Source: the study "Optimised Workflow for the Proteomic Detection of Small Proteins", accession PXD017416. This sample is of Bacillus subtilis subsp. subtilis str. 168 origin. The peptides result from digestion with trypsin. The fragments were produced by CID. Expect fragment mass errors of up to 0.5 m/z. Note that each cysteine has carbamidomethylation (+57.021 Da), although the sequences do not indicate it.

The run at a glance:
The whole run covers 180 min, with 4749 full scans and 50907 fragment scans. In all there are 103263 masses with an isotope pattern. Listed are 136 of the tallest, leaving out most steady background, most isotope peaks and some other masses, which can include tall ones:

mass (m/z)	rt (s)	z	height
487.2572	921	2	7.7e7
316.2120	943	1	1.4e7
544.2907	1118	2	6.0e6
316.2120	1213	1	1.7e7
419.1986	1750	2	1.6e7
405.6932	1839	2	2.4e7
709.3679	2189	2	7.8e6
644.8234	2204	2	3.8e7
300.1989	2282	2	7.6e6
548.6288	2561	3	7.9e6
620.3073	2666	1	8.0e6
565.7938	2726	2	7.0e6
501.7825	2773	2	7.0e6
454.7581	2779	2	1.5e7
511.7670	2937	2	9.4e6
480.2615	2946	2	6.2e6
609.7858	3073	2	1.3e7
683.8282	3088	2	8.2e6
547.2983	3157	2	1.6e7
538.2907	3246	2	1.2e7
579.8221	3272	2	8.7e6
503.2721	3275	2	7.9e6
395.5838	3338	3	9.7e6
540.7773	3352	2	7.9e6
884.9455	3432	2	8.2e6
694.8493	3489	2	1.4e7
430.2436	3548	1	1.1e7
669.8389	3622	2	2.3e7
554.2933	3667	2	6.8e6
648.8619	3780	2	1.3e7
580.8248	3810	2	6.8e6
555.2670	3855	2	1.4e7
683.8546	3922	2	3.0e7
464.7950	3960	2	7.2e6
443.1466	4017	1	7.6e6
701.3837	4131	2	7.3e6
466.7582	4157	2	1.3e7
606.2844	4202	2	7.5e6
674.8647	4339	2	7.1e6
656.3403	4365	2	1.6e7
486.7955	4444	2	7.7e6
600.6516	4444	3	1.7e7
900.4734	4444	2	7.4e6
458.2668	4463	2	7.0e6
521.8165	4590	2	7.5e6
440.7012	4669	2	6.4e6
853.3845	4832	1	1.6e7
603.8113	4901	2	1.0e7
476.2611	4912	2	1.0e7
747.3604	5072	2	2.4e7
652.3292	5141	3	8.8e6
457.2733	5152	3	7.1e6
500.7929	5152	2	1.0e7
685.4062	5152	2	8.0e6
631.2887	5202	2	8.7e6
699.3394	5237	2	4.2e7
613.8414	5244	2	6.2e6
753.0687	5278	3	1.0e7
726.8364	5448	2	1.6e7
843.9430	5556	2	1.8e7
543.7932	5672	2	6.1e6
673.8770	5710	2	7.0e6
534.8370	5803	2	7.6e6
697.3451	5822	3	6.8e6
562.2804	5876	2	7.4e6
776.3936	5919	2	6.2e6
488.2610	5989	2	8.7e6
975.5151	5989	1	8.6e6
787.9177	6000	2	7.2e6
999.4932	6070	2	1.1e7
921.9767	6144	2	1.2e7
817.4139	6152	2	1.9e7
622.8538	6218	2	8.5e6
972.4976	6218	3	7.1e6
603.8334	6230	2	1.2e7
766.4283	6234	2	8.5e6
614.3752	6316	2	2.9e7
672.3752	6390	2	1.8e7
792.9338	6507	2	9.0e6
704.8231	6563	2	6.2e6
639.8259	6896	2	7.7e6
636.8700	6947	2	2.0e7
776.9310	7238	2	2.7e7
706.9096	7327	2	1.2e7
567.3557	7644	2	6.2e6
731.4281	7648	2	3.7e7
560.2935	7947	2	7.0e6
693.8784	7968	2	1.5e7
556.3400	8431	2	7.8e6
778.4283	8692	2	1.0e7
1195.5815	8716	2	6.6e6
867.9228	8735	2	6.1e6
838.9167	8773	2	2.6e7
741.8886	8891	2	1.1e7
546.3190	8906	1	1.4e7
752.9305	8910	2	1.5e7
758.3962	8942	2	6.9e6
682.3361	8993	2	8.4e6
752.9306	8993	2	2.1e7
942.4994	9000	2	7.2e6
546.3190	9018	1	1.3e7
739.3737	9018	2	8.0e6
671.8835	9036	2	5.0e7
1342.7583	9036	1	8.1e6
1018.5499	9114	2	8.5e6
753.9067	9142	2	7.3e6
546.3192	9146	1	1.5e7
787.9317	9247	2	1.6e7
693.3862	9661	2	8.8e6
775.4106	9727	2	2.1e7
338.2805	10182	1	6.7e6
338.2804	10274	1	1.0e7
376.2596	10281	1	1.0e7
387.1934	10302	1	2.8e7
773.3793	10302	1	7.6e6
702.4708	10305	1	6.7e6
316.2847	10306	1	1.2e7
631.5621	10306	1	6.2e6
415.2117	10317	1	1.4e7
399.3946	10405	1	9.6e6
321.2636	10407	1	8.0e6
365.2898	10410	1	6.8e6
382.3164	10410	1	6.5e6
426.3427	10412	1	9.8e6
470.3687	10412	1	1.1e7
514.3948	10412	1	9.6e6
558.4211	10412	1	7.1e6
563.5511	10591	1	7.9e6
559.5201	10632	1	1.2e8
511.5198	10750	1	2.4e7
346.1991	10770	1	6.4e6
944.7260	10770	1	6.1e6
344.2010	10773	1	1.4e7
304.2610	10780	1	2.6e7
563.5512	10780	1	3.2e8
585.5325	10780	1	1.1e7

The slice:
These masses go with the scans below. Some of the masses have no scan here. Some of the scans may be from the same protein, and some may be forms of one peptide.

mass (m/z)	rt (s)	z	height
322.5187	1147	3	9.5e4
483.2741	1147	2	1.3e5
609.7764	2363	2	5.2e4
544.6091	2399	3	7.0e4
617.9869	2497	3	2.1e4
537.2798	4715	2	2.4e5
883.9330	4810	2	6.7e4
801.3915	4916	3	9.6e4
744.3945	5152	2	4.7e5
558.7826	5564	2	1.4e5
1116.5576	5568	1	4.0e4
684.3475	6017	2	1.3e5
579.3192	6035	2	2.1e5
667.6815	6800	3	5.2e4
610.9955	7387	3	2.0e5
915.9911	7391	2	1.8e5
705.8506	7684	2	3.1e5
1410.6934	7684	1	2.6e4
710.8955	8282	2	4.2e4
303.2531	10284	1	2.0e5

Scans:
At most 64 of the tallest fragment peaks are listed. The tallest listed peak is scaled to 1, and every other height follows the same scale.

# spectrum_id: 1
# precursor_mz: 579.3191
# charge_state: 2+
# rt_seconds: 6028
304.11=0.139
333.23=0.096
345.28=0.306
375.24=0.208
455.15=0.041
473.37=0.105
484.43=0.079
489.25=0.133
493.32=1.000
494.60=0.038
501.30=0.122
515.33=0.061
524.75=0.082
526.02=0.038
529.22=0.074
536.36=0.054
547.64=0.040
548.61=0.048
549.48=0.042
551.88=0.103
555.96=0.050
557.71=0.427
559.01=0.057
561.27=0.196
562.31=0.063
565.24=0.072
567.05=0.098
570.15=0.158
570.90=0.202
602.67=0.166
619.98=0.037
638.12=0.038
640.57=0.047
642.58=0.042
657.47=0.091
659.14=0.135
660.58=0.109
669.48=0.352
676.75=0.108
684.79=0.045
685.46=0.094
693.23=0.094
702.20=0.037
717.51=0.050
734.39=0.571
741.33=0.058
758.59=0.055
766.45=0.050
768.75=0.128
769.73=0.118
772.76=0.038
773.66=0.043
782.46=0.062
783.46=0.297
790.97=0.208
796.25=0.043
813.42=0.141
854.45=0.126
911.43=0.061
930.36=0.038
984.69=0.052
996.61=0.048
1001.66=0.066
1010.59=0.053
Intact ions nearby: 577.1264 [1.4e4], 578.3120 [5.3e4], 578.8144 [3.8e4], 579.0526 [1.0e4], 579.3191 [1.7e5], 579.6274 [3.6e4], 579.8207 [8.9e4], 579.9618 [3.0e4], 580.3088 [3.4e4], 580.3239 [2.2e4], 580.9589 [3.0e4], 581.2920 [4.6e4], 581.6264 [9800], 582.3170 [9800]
Ion assignments: 345.28 (y3), 473.37 (y4), 669.48 (y6), 783.46 (y7), 854.45 (y8), 1001.66 (y9), 501.30 (y9++), 304.11 (b2), 375.24 (b3), 489.25 (b4), 685.46 (b6), 813.42 (b7), 766.45 (y7-NH3), 570.15 (prec-H2O++)
Possible sequences:
1. [Carbamyl]-LFANPVQPTK, 90%

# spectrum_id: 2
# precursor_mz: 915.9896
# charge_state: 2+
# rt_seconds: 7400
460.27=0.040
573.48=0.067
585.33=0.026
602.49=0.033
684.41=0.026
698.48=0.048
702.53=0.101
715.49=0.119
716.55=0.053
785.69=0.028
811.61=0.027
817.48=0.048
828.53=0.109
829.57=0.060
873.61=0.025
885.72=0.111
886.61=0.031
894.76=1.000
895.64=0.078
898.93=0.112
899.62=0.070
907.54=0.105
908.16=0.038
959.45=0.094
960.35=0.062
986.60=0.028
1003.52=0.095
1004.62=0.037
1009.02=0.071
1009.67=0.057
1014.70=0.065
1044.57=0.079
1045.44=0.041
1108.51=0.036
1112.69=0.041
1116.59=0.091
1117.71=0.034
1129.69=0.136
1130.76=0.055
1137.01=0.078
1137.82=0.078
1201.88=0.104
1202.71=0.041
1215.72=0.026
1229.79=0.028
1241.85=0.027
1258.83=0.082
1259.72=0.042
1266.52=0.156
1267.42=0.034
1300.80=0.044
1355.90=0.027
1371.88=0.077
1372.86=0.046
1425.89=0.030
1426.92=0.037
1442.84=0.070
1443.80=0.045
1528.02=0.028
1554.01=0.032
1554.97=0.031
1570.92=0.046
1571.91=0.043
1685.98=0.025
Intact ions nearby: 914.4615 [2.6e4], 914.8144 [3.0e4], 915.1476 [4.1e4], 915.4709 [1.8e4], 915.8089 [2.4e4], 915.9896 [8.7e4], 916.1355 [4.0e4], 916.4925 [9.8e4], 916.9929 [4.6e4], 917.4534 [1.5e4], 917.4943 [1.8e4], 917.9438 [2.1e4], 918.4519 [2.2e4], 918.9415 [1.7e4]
Ion assignments: 460.27 (y4), 573.48 (y5), 702.53 (y6), 817.48 (y7), 1003.52 (y9), 1116.59 (y10), 1229.79 (y11), 1300.80 (y12), 602.49 (b5), 715.49 (b6), 828.53 (b7), 885.72 (b8), 1014.70 (b9), 1129.69 (b10), 1258.83 (b11), 1371.88 (b12), 1442.84 (b13), 1570.92 (b14), 684.41 (y6-H2O), 585.33 (b5-NH3), 698.48 (b6-NH3), 811.61 (b7-NH3), 1112.69 (b10-NH3), 1425.89 (b13-NH3), 716.55 (b6 13C), 829.57 (b7 13C), 886.61 (b8 13C), 1004.62 (y9 13C), 1117.71 (y10 13C), 1130.76 (b10 13C), 1259.72 (b11 13C), 1372.86 (b12 13C), 1443.80 (b13 13C), 1571.91 (b14 13C)
Possible sequences:
1. [Carbamyl]-ARFIAILGEDELAQNK, 85%

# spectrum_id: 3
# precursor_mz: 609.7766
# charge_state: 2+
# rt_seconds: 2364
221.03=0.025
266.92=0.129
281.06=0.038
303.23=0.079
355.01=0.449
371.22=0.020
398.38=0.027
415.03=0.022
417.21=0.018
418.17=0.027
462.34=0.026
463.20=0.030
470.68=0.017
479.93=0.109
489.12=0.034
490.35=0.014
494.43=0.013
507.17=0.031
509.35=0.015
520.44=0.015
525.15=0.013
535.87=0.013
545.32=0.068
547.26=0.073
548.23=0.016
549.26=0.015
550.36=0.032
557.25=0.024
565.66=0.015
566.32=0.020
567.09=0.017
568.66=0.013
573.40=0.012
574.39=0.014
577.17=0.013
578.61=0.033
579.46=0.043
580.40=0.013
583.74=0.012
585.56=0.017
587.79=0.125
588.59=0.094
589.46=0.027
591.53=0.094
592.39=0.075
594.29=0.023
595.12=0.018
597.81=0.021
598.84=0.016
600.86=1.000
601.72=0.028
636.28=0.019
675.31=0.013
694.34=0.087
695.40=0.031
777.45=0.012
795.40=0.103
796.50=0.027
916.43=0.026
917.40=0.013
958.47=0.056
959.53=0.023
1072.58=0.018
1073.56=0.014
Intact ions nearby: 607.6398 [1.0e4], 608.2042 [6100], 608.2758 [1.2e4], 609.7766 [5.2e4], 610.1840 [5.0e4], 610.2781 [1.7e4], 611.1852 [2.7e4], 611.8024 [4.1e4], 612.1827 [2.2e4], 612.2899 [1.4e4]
Ion assignments: 303.23 (y2), 418.17 (y3), 547.26 (y4), 694.34 (y5), 795.40 (y6), 398.38 (y6++), 958.47 (y7), 479.93 (y7++), 545.32 (y8++), 916.43 (b7), 507.17 (b4-H2O), 600.86 (prec-H2O++), 548.23 (y4 13C), 695.40 (y5 13C), 796.50 (y6 13C), 917.40 (b7 13C), 959.53 (y7 13C)
Possible sequences:
1. EMYTFEDRK, 99%

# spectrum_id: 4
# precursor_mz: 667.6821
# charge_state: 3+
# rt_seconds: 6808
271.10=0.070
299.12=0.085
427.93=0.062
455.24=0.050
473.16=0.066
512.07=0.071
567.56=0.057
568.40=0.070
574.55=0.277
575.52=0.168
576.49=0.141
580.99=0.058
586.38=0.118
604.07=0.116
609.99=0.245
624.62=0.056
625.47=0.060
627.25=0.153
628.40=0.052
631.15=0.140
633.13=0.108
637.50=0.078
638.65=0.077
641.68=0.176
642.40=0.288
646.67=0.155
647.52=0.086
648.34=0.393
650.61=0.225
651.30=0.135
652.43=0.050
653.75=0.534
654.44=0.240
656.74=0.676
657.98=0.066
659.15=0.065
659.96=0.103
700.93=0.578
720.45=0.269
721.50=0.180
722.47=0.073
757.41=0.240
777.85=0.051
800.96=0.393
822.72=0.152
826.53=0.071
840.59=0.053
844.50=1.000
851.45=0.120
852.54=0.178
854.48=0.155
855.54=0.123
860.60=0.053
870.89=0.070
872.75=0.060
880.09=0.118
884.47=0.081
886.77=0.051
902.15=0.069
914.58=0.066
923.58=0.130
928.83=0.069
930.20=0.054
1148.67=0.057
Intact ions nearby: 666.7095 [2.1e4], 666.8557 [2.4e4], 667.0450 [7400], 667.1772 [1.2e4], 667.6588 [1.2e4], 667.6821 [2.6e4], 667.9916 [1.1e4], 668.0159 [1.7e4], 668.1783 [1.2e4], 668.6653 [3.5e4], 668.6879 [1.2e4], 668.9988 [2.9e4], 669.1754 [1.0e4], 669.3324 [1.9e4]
Ion assignments: no ion series assigned
Possible sequences: unassigned

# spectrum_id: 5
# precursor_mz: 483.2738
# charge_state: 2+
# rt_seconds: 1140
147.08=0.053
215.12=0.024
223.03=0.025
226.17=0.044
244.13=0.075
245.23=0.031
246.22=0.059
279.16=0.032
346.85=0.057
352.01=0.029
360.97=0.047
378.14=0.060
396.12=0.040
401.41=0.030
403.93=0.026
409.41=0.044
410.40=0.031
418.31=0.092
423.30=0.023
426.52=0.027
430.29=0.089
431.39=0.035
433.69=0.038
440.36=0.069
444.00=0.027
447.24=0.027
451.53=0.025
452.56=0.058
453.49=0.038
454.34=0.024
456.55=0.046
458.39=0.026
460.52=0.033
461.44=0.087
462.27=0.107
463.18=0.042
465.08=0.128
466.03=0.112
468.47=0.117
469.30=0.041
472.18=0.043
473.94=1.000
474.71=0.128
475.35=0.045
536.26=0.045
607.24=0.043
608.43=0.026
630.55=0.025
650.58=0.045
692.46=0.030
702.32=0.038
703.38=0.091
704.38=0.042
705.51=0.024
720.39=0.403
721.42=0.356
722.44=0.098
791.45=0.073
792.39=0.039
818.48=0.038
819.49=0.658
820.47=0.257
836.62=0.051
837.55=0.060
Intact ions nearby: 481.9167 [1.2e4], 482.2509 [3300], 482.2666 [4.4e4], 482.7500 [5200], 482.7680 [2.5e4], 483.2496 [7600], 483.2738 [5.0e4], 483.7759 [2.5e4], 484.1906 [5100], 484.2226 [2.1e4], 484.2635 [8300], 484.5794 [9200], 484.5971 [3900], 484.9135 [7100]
Ion assignments: 147.08 (y1), 246.22 (y2), 430.29 (y4), 536.26 (b4), 607.24 (b5), 720.39 (b6), 819.49 (b7), 702.32 (b6-H2O), 703.38 (b6-NH3), 223.03 (a2), 791.45 (a7), 473.94 (prec-H2O++), 431.39 (y4 13C), 704.38 (b6-NH3 13C), 820.47 (b7 13C)
Possible sequences:
1. SYREALVK, 65%
2. SRYEALVK, 20%
Two adjacent residues could be the other way round.

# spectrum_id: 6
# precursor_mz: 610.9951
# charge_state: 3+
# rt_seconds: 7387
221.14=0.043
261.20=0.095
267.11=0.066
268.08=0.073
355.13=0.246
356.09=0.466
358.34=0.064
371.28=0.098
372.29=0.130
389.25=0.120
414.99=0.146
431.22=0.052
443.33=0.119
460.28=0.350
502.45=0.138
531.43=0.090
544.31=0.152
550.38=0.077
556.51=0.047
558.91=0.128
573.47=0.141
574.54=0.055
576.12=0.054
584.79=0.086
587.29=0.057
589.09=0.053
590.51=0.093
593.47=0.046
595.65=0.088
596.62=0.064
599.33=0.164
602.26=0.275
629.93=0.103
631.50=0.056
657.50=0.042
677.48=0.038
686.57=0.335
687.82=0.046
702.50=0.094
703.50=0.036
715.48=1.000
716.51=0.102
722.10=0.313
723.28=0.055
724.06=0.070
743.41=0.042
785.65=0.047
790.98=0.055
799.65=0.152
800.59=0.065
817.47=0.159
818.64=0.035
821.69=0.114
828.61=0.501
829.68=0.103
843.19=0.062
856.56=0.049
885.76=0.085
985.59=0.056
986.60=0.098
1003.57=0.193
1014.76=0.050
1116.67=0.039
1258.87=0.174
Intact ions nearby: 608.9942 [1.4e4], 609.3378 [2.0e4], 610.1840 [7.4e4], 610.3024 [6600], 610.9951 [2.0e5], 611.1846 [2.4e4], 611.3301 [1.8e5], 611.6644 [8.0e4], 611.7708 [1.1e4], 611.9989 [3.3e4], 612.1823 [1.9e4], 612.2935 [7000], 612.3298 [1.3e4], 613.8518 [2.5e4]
The same neutral mass as scan 2, at another charge and at about the same time. Recurring here: scan 2's b7, b9, y4, y5, y6, y7, y9 and y10.
Ion assignments: 261.20 (y2), 389.25 (y3), 460.28 (y4), 573.47 (y5), 702.50 (y6), 817.47 (y7), 1003.57 (y9), 502.45 (y9++), 1116.67 (y10), 558.91 (y10++), 531.43 (b4), 602.26 (b5), 715.48 (b6), 358.34 (b6++), 828.61 (b7), 414.99 (b7++), 443.33 (b8++), 1014.76 (b9), 629.93 (b11++), 686.57 (b12++), 722.10 (b13++), 843.19 (b15++), 371.28 (y3-H2O), 372.29 (y3-NH3), 985.59 (y9-H2O), 677.48 (b12-H2O++), 986.60 (a9 or y9-NH3), 574.54 (y5 13C), 703.50 (y6 13C), 716.51 (b6 13C), 818.64 (y7 13C), 829.68 (b7 13C)
Possible sequences:
1. [Carbamyl]-ARFIAILGEDELAQNK, 75%

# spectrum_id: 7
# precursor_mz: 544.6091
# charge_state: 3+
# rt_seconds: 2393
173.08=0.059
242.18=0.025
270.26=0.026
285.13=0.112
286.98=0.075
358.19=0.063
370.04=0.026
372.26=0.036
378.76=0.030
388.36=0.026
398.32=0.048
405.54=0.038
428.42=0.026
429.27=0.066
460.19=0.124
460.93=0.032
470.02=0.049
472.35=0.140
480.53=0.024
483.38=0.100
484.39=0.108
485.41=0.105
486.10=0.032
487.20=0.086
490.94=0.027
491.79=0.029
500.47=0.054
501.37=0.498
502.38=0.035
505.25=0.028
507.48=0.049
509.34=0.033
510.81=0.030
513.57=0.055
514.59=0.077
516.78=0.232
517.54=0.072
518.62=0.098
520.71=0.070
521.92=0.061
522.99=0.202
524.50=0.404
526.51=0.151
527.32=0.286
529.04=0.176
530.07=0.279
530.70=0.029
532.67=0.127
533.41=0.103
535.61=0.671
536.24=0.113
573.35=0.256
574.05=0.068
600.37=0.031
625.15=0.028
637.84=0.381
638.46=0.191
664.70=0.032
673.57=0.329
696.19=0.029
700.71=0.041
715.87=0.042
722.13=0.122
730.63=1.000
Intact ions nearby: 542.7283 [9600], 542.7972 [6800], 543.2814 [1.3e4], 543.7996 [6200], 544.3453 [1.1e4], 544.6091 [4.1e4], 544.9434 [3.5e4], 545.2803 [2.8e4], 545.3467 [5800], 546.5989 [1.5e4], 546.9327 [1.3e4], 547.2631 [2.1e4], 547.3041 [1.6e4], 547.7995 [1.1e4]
Ion assignments: 378.76 (y7++), 460.19 (y8++), 516.78 (y9++), 573.35 (y10++), 637.84 (y11++), 673.57 (y12++), 730.63 (y13++), 173.08 (b1), 286.98 (b2), 358.19 (b3), 487.20 (b4), 600.37 (b5), 535.61 (b9++), 372.26 (y3-H2O)
Possible sequences:
1. [Carbamyl]-ENAEIIYGHTARSK, 85%

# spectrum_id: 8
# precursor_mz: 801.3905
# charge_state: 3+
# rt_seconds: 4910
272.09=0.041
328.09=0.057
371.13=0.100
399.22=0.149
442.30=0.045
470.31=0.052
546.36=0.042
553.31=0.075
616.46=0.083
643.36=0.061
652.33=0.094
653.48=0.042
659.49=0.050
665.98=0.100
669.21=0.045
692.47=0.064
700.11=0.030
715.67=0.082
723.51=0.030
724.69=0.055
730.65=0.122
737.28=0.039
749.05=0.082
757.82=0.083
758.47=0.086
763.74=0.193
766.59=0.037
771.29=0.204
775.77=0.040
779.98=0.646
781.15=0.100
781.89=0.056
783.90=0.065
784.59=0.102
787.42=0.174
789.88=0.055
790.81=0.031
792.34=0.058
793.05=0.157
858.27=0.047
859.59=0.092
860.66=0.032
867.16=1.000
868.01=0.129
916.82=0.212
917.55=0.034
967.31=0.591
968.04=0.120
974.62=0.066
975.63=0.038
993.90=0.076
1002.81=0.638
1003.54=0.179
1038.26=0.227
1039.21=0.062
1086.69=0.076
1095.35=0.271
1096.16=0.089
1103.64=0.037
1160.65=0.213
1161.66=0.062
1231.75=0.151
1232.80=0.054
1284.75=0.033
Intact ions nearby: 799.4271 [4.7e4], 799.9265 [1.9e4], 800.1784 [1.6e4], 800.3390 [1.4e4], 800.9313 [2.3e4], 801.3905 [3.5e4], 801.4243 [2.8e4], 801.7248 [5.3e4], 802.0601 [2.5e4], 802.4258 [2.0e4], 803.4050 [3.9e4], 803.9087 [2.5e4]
Ion assignments: 1284.75 (y11), 867.16 (y15++), 916.82 (y16++), 967.31 (y17++), 1002.81 (y18++), 1038.26 (y19++), 1095.35 (y20++), 730.65 (y20+++), 763.74 (y21+++), 328.09 (b3), 399.22 (b4), 470.31 (b5), 1003.54 (b10), 783.90 (b15++), 553.31 (b6-H2O), 652.33 (b7-H2O), 371.13 (a4), 653.48 (b7-H2O 13C)
Possible sequences:
1. [Carbamyl]-AVNAATVPHVDGYIDESTESRK, 40%

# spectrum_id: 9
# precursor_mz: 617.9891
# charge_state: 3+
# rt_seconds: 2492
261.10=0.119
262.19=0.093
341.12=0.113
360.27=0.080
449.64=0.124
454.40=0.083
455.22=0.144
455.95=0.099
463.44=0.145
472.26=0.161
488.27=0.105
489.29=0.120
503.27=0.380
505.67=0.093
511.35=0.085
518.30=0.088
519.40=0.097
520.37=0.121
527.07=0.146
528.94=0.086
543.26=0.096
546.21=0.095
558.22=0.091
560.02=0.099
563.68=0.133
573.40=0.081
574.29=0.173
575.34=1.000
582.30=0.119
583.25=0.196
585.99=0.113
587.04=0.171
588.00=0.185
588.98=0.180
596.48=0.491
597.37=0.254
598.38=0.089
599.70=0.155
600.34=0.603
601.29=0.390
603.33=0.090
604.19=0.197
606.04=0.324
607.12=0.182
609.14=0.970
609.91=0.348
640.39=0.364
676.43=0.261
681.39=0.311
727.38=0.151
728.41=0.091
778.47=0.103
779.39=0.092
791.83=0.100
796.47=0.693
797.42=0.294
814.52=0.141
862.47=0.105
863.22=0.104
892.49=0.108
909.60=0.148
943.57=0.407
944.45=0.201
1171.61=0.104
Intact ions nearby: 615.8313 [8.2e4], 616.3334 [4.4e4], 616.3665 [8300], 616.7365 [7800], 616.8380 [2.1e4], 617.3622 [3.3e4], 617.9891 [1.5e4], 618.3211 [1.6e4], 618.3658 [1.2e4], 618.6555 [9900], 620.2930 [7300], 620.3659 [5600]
Ion assignments: 518.30 (y4), 681.39 (y5), 796.47 (y6), 909.60 (y7), 791.83 (y14++), 640.39 (b6), 814.52 (b8), 943.57 (b9), 472.26 (b9++), 528.94 (b10++), 1171.61 (b11), 778.47 (y6-H2O), 892.49 (y7-NH3), 463.44 (b9-H2O++), 727.38 (b7 or y13++), 797.42 (y6 13C), 944.45 (b9 13C)
Possible sequences:
1. LREAGISSEIDYENKK, 99%

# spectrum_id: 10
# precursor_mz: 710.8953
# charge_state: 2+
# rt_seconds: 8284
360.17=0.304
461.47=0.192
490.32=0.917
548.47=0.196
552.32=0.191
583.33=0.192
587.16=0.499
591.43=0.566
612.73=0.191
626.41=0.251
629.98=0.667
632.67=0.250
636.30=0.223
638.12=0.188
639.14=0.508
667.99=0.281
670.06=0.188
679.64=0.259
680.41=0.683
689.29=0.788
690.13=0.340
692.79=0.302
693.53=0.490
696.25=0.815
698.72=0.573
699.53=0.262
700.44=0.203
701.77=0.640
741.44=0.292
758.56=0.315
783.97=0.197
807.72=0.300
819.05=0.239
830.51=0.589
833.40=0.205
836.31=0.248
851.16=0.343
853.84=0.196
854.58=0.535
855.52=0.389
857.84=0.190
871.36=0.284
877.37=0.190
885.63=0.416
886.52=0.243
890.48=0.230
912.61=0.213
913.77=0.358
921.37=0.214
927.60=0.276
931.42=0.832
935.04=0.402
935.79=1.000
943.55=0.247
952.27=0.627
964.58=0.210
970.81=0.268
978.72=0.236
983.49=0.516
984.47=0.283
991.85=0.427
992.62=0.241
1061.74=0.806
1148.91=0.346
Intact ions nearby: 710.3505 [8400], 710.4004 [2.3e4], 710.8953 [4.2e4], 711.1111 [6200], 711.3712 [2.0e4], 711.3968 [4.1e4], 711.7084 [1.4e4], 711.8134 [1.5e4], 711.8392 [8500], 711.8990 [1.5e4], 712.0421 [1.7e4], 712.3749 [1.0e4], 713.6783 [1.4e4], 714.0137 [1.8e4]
Ion assignments: 490.32 (y4), 591.43 (y5), 964.58 (y8), 1061.74 (y9), 1148.91 (y10), 639.14 (y11++), 360.17 (b3), 830.51 (b7), 552.32 (b5-H2O), 701.77 (prec-H2O++)
Possible sequences:
1. [Carbamyl]-TQSPIFLTPVFK, 85%

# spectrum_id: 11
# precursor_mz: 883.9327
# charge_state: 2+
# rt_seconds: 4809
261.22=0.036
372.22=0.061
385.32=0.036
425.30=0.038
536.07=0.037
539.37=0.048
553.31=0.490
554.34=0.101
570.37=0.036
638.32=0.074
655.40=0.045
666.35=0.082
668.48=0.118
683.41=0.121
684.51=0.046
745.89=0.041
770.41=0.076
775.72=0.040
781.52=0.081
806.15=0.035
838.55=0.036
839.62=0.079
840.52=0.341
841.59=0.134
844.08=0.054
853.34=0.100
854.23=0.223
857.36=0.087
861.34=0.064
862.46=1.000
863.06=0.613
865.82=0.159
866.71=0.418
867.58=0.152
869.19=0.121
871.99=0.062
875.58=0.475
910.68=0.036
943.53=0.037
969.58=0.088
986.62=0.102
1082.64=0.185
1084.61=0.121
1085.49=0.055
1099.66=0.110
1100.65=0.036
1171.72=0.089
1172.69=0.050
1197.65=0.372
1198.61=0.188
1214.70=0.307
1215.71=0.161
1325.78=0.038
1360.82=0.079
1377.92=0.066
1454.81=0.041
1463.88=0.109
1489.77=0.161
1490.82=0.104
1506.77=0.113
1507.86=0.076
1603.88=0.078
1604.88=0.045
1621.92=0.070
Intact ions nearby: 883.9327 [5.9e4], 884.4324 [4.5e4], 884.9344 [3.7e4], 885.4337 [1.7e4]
Ion assignments: 261.22 (y2), 553.31 (y4), 668.48 (y5), 781.52 (y6), 1084.61 (y9), 1197.65 (y10), 1325.78 (y12), 1454.81 (y13), 806.15 (y14++), 570.37 (b5), 683.41 (b6), 770.41 (b7), 986.62 (b9), 1099.66 (b10), 1214.70 (b11), 1377.92 (b12), 1506.77 (b13), 372.22 (y3-H2O), 425.30 (b3-NH3), 666.35 (b6-NH3), 839.62 (b8-H2O), 840.52 (b8-NH3), 969.58 (b9-NH3), 1082.64 (b10-NH3), 1360.82 (b12-NH3), 1489.77 (b13-NH3), 1603.88 (b14-NH3), 655.40 (a6), 554.34 (y4 13C), 684.51 (b6 13C), 841.59 (b8-NH3 13C), 1085.49 (y9 13C), 1100.65 (b10 13C), 1198.61 (y10 13C), 1215.71 (b11 13C), 1490.82 (b13-NH3 13C), 1507.86 (b13 13C), 1604.88 (b14-NH3 13C)
Possible sequences:
1. [Carbamyl]-LREAGISSEIDYENK, 85%

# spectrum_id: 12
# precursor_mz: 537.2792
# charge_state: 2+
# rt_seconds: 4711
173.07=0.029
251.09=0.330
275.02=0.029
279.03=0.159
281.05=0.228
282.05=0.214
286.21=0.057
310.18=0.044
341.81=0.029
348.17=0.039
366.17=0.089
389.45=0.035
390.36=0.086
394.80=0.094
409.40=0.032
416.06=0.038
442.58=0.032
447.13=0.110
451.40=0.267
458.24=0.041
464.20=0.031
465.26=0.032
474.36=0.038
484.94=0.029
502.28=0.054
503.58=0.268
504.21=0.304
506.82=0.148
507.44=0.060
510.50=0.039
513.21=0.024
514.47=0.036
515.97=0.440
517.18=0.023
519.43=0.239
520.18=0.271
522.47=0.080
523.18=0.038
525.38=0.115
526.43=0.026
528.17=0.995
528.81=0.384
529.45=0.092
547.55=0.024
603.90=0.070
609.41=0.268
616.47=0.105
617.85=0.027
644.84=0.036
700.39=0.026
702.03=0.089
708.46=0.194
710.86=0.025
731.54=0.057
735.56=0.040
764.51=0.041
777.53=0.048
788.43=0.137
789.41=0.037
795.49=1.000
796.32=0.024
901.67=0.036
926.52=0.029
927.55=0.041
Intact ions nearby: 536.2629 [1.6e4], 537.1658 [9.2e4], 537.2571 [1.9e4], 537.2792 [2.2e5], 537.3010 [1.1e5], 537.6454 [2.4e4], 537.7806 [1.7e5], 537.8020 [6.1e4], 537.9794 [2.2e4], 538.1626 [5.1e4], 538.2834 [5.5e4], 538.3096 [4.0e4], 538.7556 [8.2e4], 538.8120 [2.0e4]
Ion assignments: 310.18 (y2), 409.40 (y3), 522.47 (y4), 609.41 (y5), 708.46 (y6), 795.49 (y7), 279.03 (b2), 366.17 (b3), 465.26 (b4), 764.51 (b7), 927.55 (b8), 777.53 (y7-H2O), 348.17 (b3-H2O), 447.13 (b4-H2O), 251.09 (a2), 528.17 (prec-H2O++), 796.32 (y7 13C)
Possible sequences:
1. DYSVSLVYK, 99%

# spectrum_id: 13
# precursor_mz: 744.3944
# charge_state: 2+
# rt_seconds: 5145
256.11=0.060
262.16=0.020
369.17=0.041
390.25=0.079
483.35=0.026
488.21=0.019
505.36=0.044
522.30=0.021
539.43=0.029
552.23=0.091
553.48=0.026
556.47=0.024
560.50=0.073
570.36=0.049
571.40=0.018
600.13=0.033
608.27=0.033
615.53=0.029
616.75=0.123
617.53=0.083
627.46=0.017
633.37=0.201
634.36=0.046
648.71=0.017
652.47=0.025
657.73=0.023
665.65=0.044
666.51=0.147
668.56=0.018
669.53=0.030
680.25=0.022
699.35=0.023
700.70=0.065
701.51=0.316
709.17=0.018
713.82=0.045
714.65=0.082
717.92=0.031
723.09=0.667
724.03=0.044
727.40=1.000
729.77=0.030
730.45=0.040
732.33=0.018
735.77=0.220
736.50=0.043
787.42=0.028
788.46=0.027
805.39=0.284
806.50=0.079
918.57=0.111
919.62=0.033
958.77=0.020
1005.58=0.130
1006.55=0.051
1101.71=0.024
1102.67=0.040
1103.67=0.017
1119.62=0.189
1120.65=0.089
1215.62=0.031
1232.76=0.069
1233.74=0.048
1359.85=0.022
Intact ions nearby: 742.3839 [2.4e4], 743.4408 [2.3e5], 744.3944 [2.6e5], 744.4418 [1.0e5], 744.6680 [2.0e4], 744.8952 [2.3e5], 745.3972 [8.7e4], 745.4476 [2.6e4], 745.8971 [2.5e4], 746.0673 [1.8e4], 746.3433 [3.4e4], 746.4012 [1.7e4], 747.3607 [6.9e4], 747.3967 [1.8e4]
Ion assignments: 390.25 (y3), 505.36 (y4), 633.37 (y5), 805.39 (y7), 918.57 (y8), 1005.58 (y9), 1119.62 (y10), 560.50 (y10++), 1232.76 (y11), 616.75 (y11++), 256.11 (b2), 369.17 (b3), 483.35 (b4), 570.36 (b5), 730.45 (y6-H2O), 787.42 (y7-H2O), 1101.71 (y10-H2O), 1215.62 (y11-NH3), 552.23 (b5-H2O), 553.48 (b5-NH3), 666.51 (y12++ or b6-NH3), 735.77 (prec-H2O++), 571.40 (b5 13C), 634.36 (y5 13C), 806.50 (y7 13C), 919.62 (y8 13C), 1006.55 (y9 13C), 1120.65 (y10 13C), 1233.74 (y11 13C)
Possible sequences:
1. [Carbamyl]-LVINSLGDQDSRK, 85%

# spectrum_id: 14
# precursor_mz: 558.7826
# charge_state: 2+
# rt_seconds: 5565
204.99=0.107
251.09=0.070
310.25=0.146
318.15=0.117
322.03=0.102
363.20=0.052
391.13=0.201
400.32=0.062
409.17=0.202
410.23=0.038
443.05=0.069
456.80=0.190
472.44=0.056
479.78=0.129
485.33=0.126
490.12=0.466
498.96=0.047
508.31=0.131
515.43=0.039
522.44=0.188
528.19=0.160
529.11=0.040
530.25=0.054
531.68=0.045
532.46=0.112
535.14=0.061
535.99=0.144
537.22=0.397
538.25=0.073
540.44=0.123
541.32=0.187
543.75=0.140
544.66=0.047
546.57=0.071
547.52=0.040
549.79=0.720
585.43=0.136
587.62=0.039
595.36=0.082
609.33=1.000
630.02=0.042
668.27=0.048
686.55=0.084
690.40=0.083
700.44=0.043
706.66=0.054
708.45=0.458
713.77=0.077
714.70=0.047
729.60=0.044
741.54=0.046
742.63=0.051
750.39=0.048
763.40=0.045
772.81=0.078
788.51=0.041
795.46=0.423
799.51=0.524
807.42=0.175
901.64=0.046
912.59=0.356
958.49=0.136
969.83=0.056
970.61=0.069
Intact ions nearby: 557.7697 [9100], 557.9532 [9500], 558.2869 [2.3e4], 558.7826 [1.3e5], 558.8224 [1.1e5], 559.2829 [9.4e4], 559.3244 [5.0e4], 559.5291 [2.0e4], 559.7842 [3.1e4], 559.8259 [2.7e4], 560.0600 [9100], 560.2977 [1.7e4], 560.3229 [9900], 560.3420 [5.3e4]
Against scan 12, this peptide measures about 43.01 Da heavier. Shared peaks include scan 12's y2, y4, y5, y6 and y7. Shifted by that mass: scan 12's b2 to 322.03, b4 to 508.31, b7 to 807.42, b8 to 970.61.
Ion assignments: 310.25 (y2), 522.44 (y4), 609.33 (y5), 708.45 (y6), 795.46 (y7), 958.49 (y8), 479.78 (y8++), 322.03 (b2), 508.31 (b4), 595.36 (b5), 807.42 (b7), 970.61 (b8), 391.13 (b3-H2O), 490.12 (b4-H2O), 409.17 (b3 or y3), 690.40 (b6-H2O or y6-H2O), 549.79 (prec-H2O++)
Possible sequences:
1. [Carbamyl]-DYSVSLVYK, 85%

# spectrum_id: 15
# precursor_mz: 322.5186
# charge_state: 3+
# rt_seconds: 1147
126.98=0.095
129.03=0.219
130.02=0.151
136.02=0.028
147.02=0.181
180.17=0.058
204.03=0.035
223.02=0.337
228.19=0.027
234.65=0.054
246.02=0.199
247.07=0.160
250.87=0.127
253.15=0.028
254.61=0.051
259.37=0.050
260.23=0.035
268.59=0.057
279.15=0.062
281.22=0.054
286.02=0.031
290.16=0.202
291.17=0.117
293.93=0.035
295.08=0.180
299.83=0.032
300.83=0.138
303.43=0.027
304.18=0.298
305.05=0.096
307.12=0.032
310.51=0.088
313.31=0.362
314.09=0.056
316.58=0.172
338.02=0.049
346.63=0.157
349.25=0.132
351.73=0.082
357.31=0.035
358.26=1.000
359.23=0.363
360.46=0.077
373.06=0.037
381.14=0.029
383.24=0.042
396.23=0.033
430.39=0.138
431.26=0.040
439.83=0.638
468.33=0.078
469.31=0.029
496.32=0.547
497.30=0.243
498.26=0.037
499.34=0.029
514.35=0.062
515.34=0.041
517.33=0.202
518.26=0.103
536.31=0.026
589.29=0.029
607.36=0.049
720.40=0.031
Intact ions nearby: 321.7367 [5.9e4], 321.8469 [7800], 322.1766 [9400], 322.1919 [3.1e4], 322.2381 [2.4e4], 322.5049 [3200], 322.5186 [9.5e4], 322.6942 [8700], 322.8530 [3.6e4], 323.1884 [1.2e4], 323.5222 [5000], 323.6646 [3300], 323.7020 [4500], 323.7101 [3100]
Ion assignments: 147.02 (y1), 246.02 (y2), 430.39 (y4), 358.26 (y6++), 439.83 (y7++), 250.87 (b2), 536.31 (b4), 268.59 (b4++), 607.36 (b5), 304.18 (b5++), 720.40 (b6), 129.03 (y1-H2O), 349.25 (y6-H2O++), 295.08 (b5-H2O++), 351.73 (b6-H2O++), 223.02 (a2), 316.58 (prec-H2O+++), 136.02 (immonium Y), 431.26 (y4 13C)
Possible sequences:
1. SYREALVK, 99%

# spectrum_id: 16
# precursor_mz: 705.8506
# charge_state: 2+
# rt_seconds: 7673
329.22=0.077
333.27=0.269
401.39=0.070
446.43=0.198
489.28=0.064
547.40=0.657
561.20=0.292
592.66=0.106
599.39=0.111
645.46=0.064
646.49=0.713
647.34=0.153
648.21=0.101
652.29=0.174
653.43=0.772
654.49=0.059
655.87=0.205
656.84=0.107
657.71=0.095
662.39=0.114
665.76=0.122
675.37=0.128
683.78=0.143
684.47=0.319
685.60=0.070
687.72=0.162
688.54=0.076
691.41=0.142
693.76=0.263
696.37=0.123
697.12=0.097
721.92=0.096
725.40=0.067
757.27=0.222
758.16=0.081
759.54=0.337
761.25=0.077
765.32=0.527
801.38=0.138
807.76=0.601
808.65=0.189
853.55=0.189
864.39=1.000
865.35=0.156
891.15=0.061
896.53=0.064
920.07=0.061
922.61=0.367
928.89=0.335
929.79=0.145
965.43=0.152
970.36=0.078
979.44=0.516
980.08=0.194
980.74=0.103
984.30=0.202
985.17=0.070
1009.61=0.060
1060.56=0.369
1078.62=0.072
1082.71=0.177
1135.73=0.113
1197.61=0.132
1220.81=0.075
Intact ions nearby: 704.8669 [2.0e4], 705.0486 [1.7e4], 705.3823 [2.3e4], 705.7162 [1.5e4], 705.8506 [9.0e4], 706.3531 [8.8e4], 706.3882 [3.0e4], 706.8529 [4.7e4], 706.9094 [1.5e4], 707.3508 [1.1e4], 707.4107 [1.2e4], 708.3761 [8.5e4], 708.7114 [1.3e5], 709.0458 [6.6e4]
Ion assignments: 333.27 (y3), 446.43 (y4), 547.40 (y5), 646.49 (y6), 759.54 (y7), 922.61 (y8), 1082.71 (y9), 1197.61 (y10), 599.39 (y10++), 655.87 (y11++), 329.22 (b3), 489.28 (b4), 652.29 (b5), 765.32 (b6), 864.39 (b7), 965.43 (b8), 1078.62 (b9), 1135.73 (b10), 1060.56 (b9-H2O), 647.34 (y6 13C), 865.35 (b7 13C)
Possible sequences:
1. [Carbamyl]-GIDCYIVTLGEK, 90%

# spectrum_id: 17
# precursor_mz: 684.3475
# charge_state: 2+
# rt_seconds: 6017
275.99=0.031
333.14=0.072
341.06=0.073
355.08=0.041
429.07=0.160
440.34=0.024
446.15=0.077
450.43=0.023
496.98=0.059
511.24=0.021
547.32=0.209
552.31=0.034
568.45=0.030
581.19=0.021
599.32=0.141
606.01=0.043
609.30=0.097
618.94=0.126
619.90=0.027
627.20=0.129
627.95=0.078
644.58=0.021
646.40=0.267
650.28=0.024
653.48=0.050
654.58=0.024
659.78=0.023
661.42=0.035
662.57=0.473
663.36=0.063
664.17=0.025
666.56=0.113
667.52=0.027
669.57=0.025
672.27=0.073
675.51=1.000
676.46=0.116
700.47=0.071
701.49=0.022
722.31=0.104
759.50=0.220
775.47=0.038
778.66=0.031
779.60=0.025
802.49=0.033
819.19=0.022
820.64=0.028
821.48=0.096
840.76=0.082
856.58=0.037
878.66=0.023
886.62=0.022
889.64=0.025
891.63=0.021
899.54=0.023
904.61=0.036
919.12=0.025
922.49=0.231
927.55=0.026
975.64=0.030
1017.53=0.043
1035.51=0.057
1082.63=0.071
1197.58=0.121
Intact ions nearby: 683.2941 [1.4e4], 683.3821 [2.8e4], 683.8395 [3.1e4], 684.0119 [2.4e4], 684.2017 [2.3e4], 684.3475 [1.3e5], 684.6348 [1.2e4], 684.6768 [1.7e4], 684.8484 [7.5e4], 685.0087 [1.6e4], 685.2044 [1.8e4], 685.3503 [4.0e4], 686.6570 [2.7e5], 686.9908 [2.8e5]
Compared with scan 16, the neutral mass is about 43.01 Da lighter. The peaks in common include that scan's y3, y5, y6, y7, y9, y10 and y10++. Shifted by that mass: that scan's b4 to 446.15, b5 to 609.30, b6 to 722.31, b7 to 821.48, b9 to 1035.51.
Ion assignments: 333.14 (y3), 547.32 (y5), 646.40 (y6), 759.50 (y7), 1082.63 (y9), 1197.58 (y10), 599.32 (y10++), 446.15 (b4), 609.30 (b5), 722.31 (b6), 821.48 (b7), 1035.51 (b9), 1017.53 (b9-H2O), 581.19 (a5), 922.49 (b8 or y8), 675.51 (prec-H2O++)
Possible sequences:
1. GIDCYIVTLGEK, 99%

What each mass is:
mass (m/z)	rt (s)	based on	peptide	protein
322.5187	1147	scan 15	SYREALVK	hisS
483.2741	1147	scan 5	SYREALVK (uncertain)	hisS, if the peptide is right
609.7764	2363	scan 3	EMYTFEDRK	hisS
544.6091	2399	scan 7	[Carbamyl]-ENAEIIYGHTARSK	yvyI
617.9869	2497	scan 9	LREAGISSEIDYENKK	hisS
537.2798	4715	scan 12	DYSVSLVYK	hisS
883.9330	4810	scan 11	[Carbamyl]-LREAGISSEIDYENK	hisS
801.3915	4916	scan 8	[Carbamyl]-AVNAATVPHVDGYIDESTESRK (only a guess)	yvyI, if the peptide is right
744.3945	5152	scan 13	[Carbamyl]-LVINSLGDQDSRK	hisS
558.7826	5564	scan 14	[Carbamyl]-DYSVSLVYK	hisS
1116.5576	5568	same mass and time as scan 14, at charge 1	[Carbamyl]-DYSVSLVYK	hisS
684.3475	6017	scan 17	GIDCYIVTLGEK	hisS
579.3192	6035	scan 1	[Carbamyl]-LFANPVQPTK	hisS
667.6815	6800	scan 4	unassigned	-
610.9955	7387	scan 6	[Carbamyl]-ARFIAILGEDELAQNK (uncertain)	hisS, if the peptide is right
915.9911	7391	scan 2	[Carbamyl]-ARFIAILGEDELAQNK	hisS
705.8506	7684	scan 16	[Carbamyl]-GIDCYIVTLGEK	hisS
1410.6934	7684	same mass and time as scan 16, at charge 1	[Carbamyl]-GIDCYIVTLGEK	hisS
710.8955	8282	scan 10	[Carbamyl]-TQSPIFLTPVFK	yvyI
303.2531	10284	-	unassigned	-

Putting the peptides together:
- Scans 1, 2, 3, 9, 11, 12, 13, 14, 15, 16 and 17: 9 peptides of Histidine--tRNA ligase (hisS, O32039). These scans cover residues 64-72, 95-104, 162-182, 329-340, 343-367 and 380-395 of its 424 residues. Scans 5 and 6 may belong here too.
- Scans 7 and 10: 2 peptides of Putative mannose-6-phosphate isomerase YvyI (yvyI, P39841). These scans cover residues 2-13 and 125-138 of its 316 residues. Scan 8 may belong here too.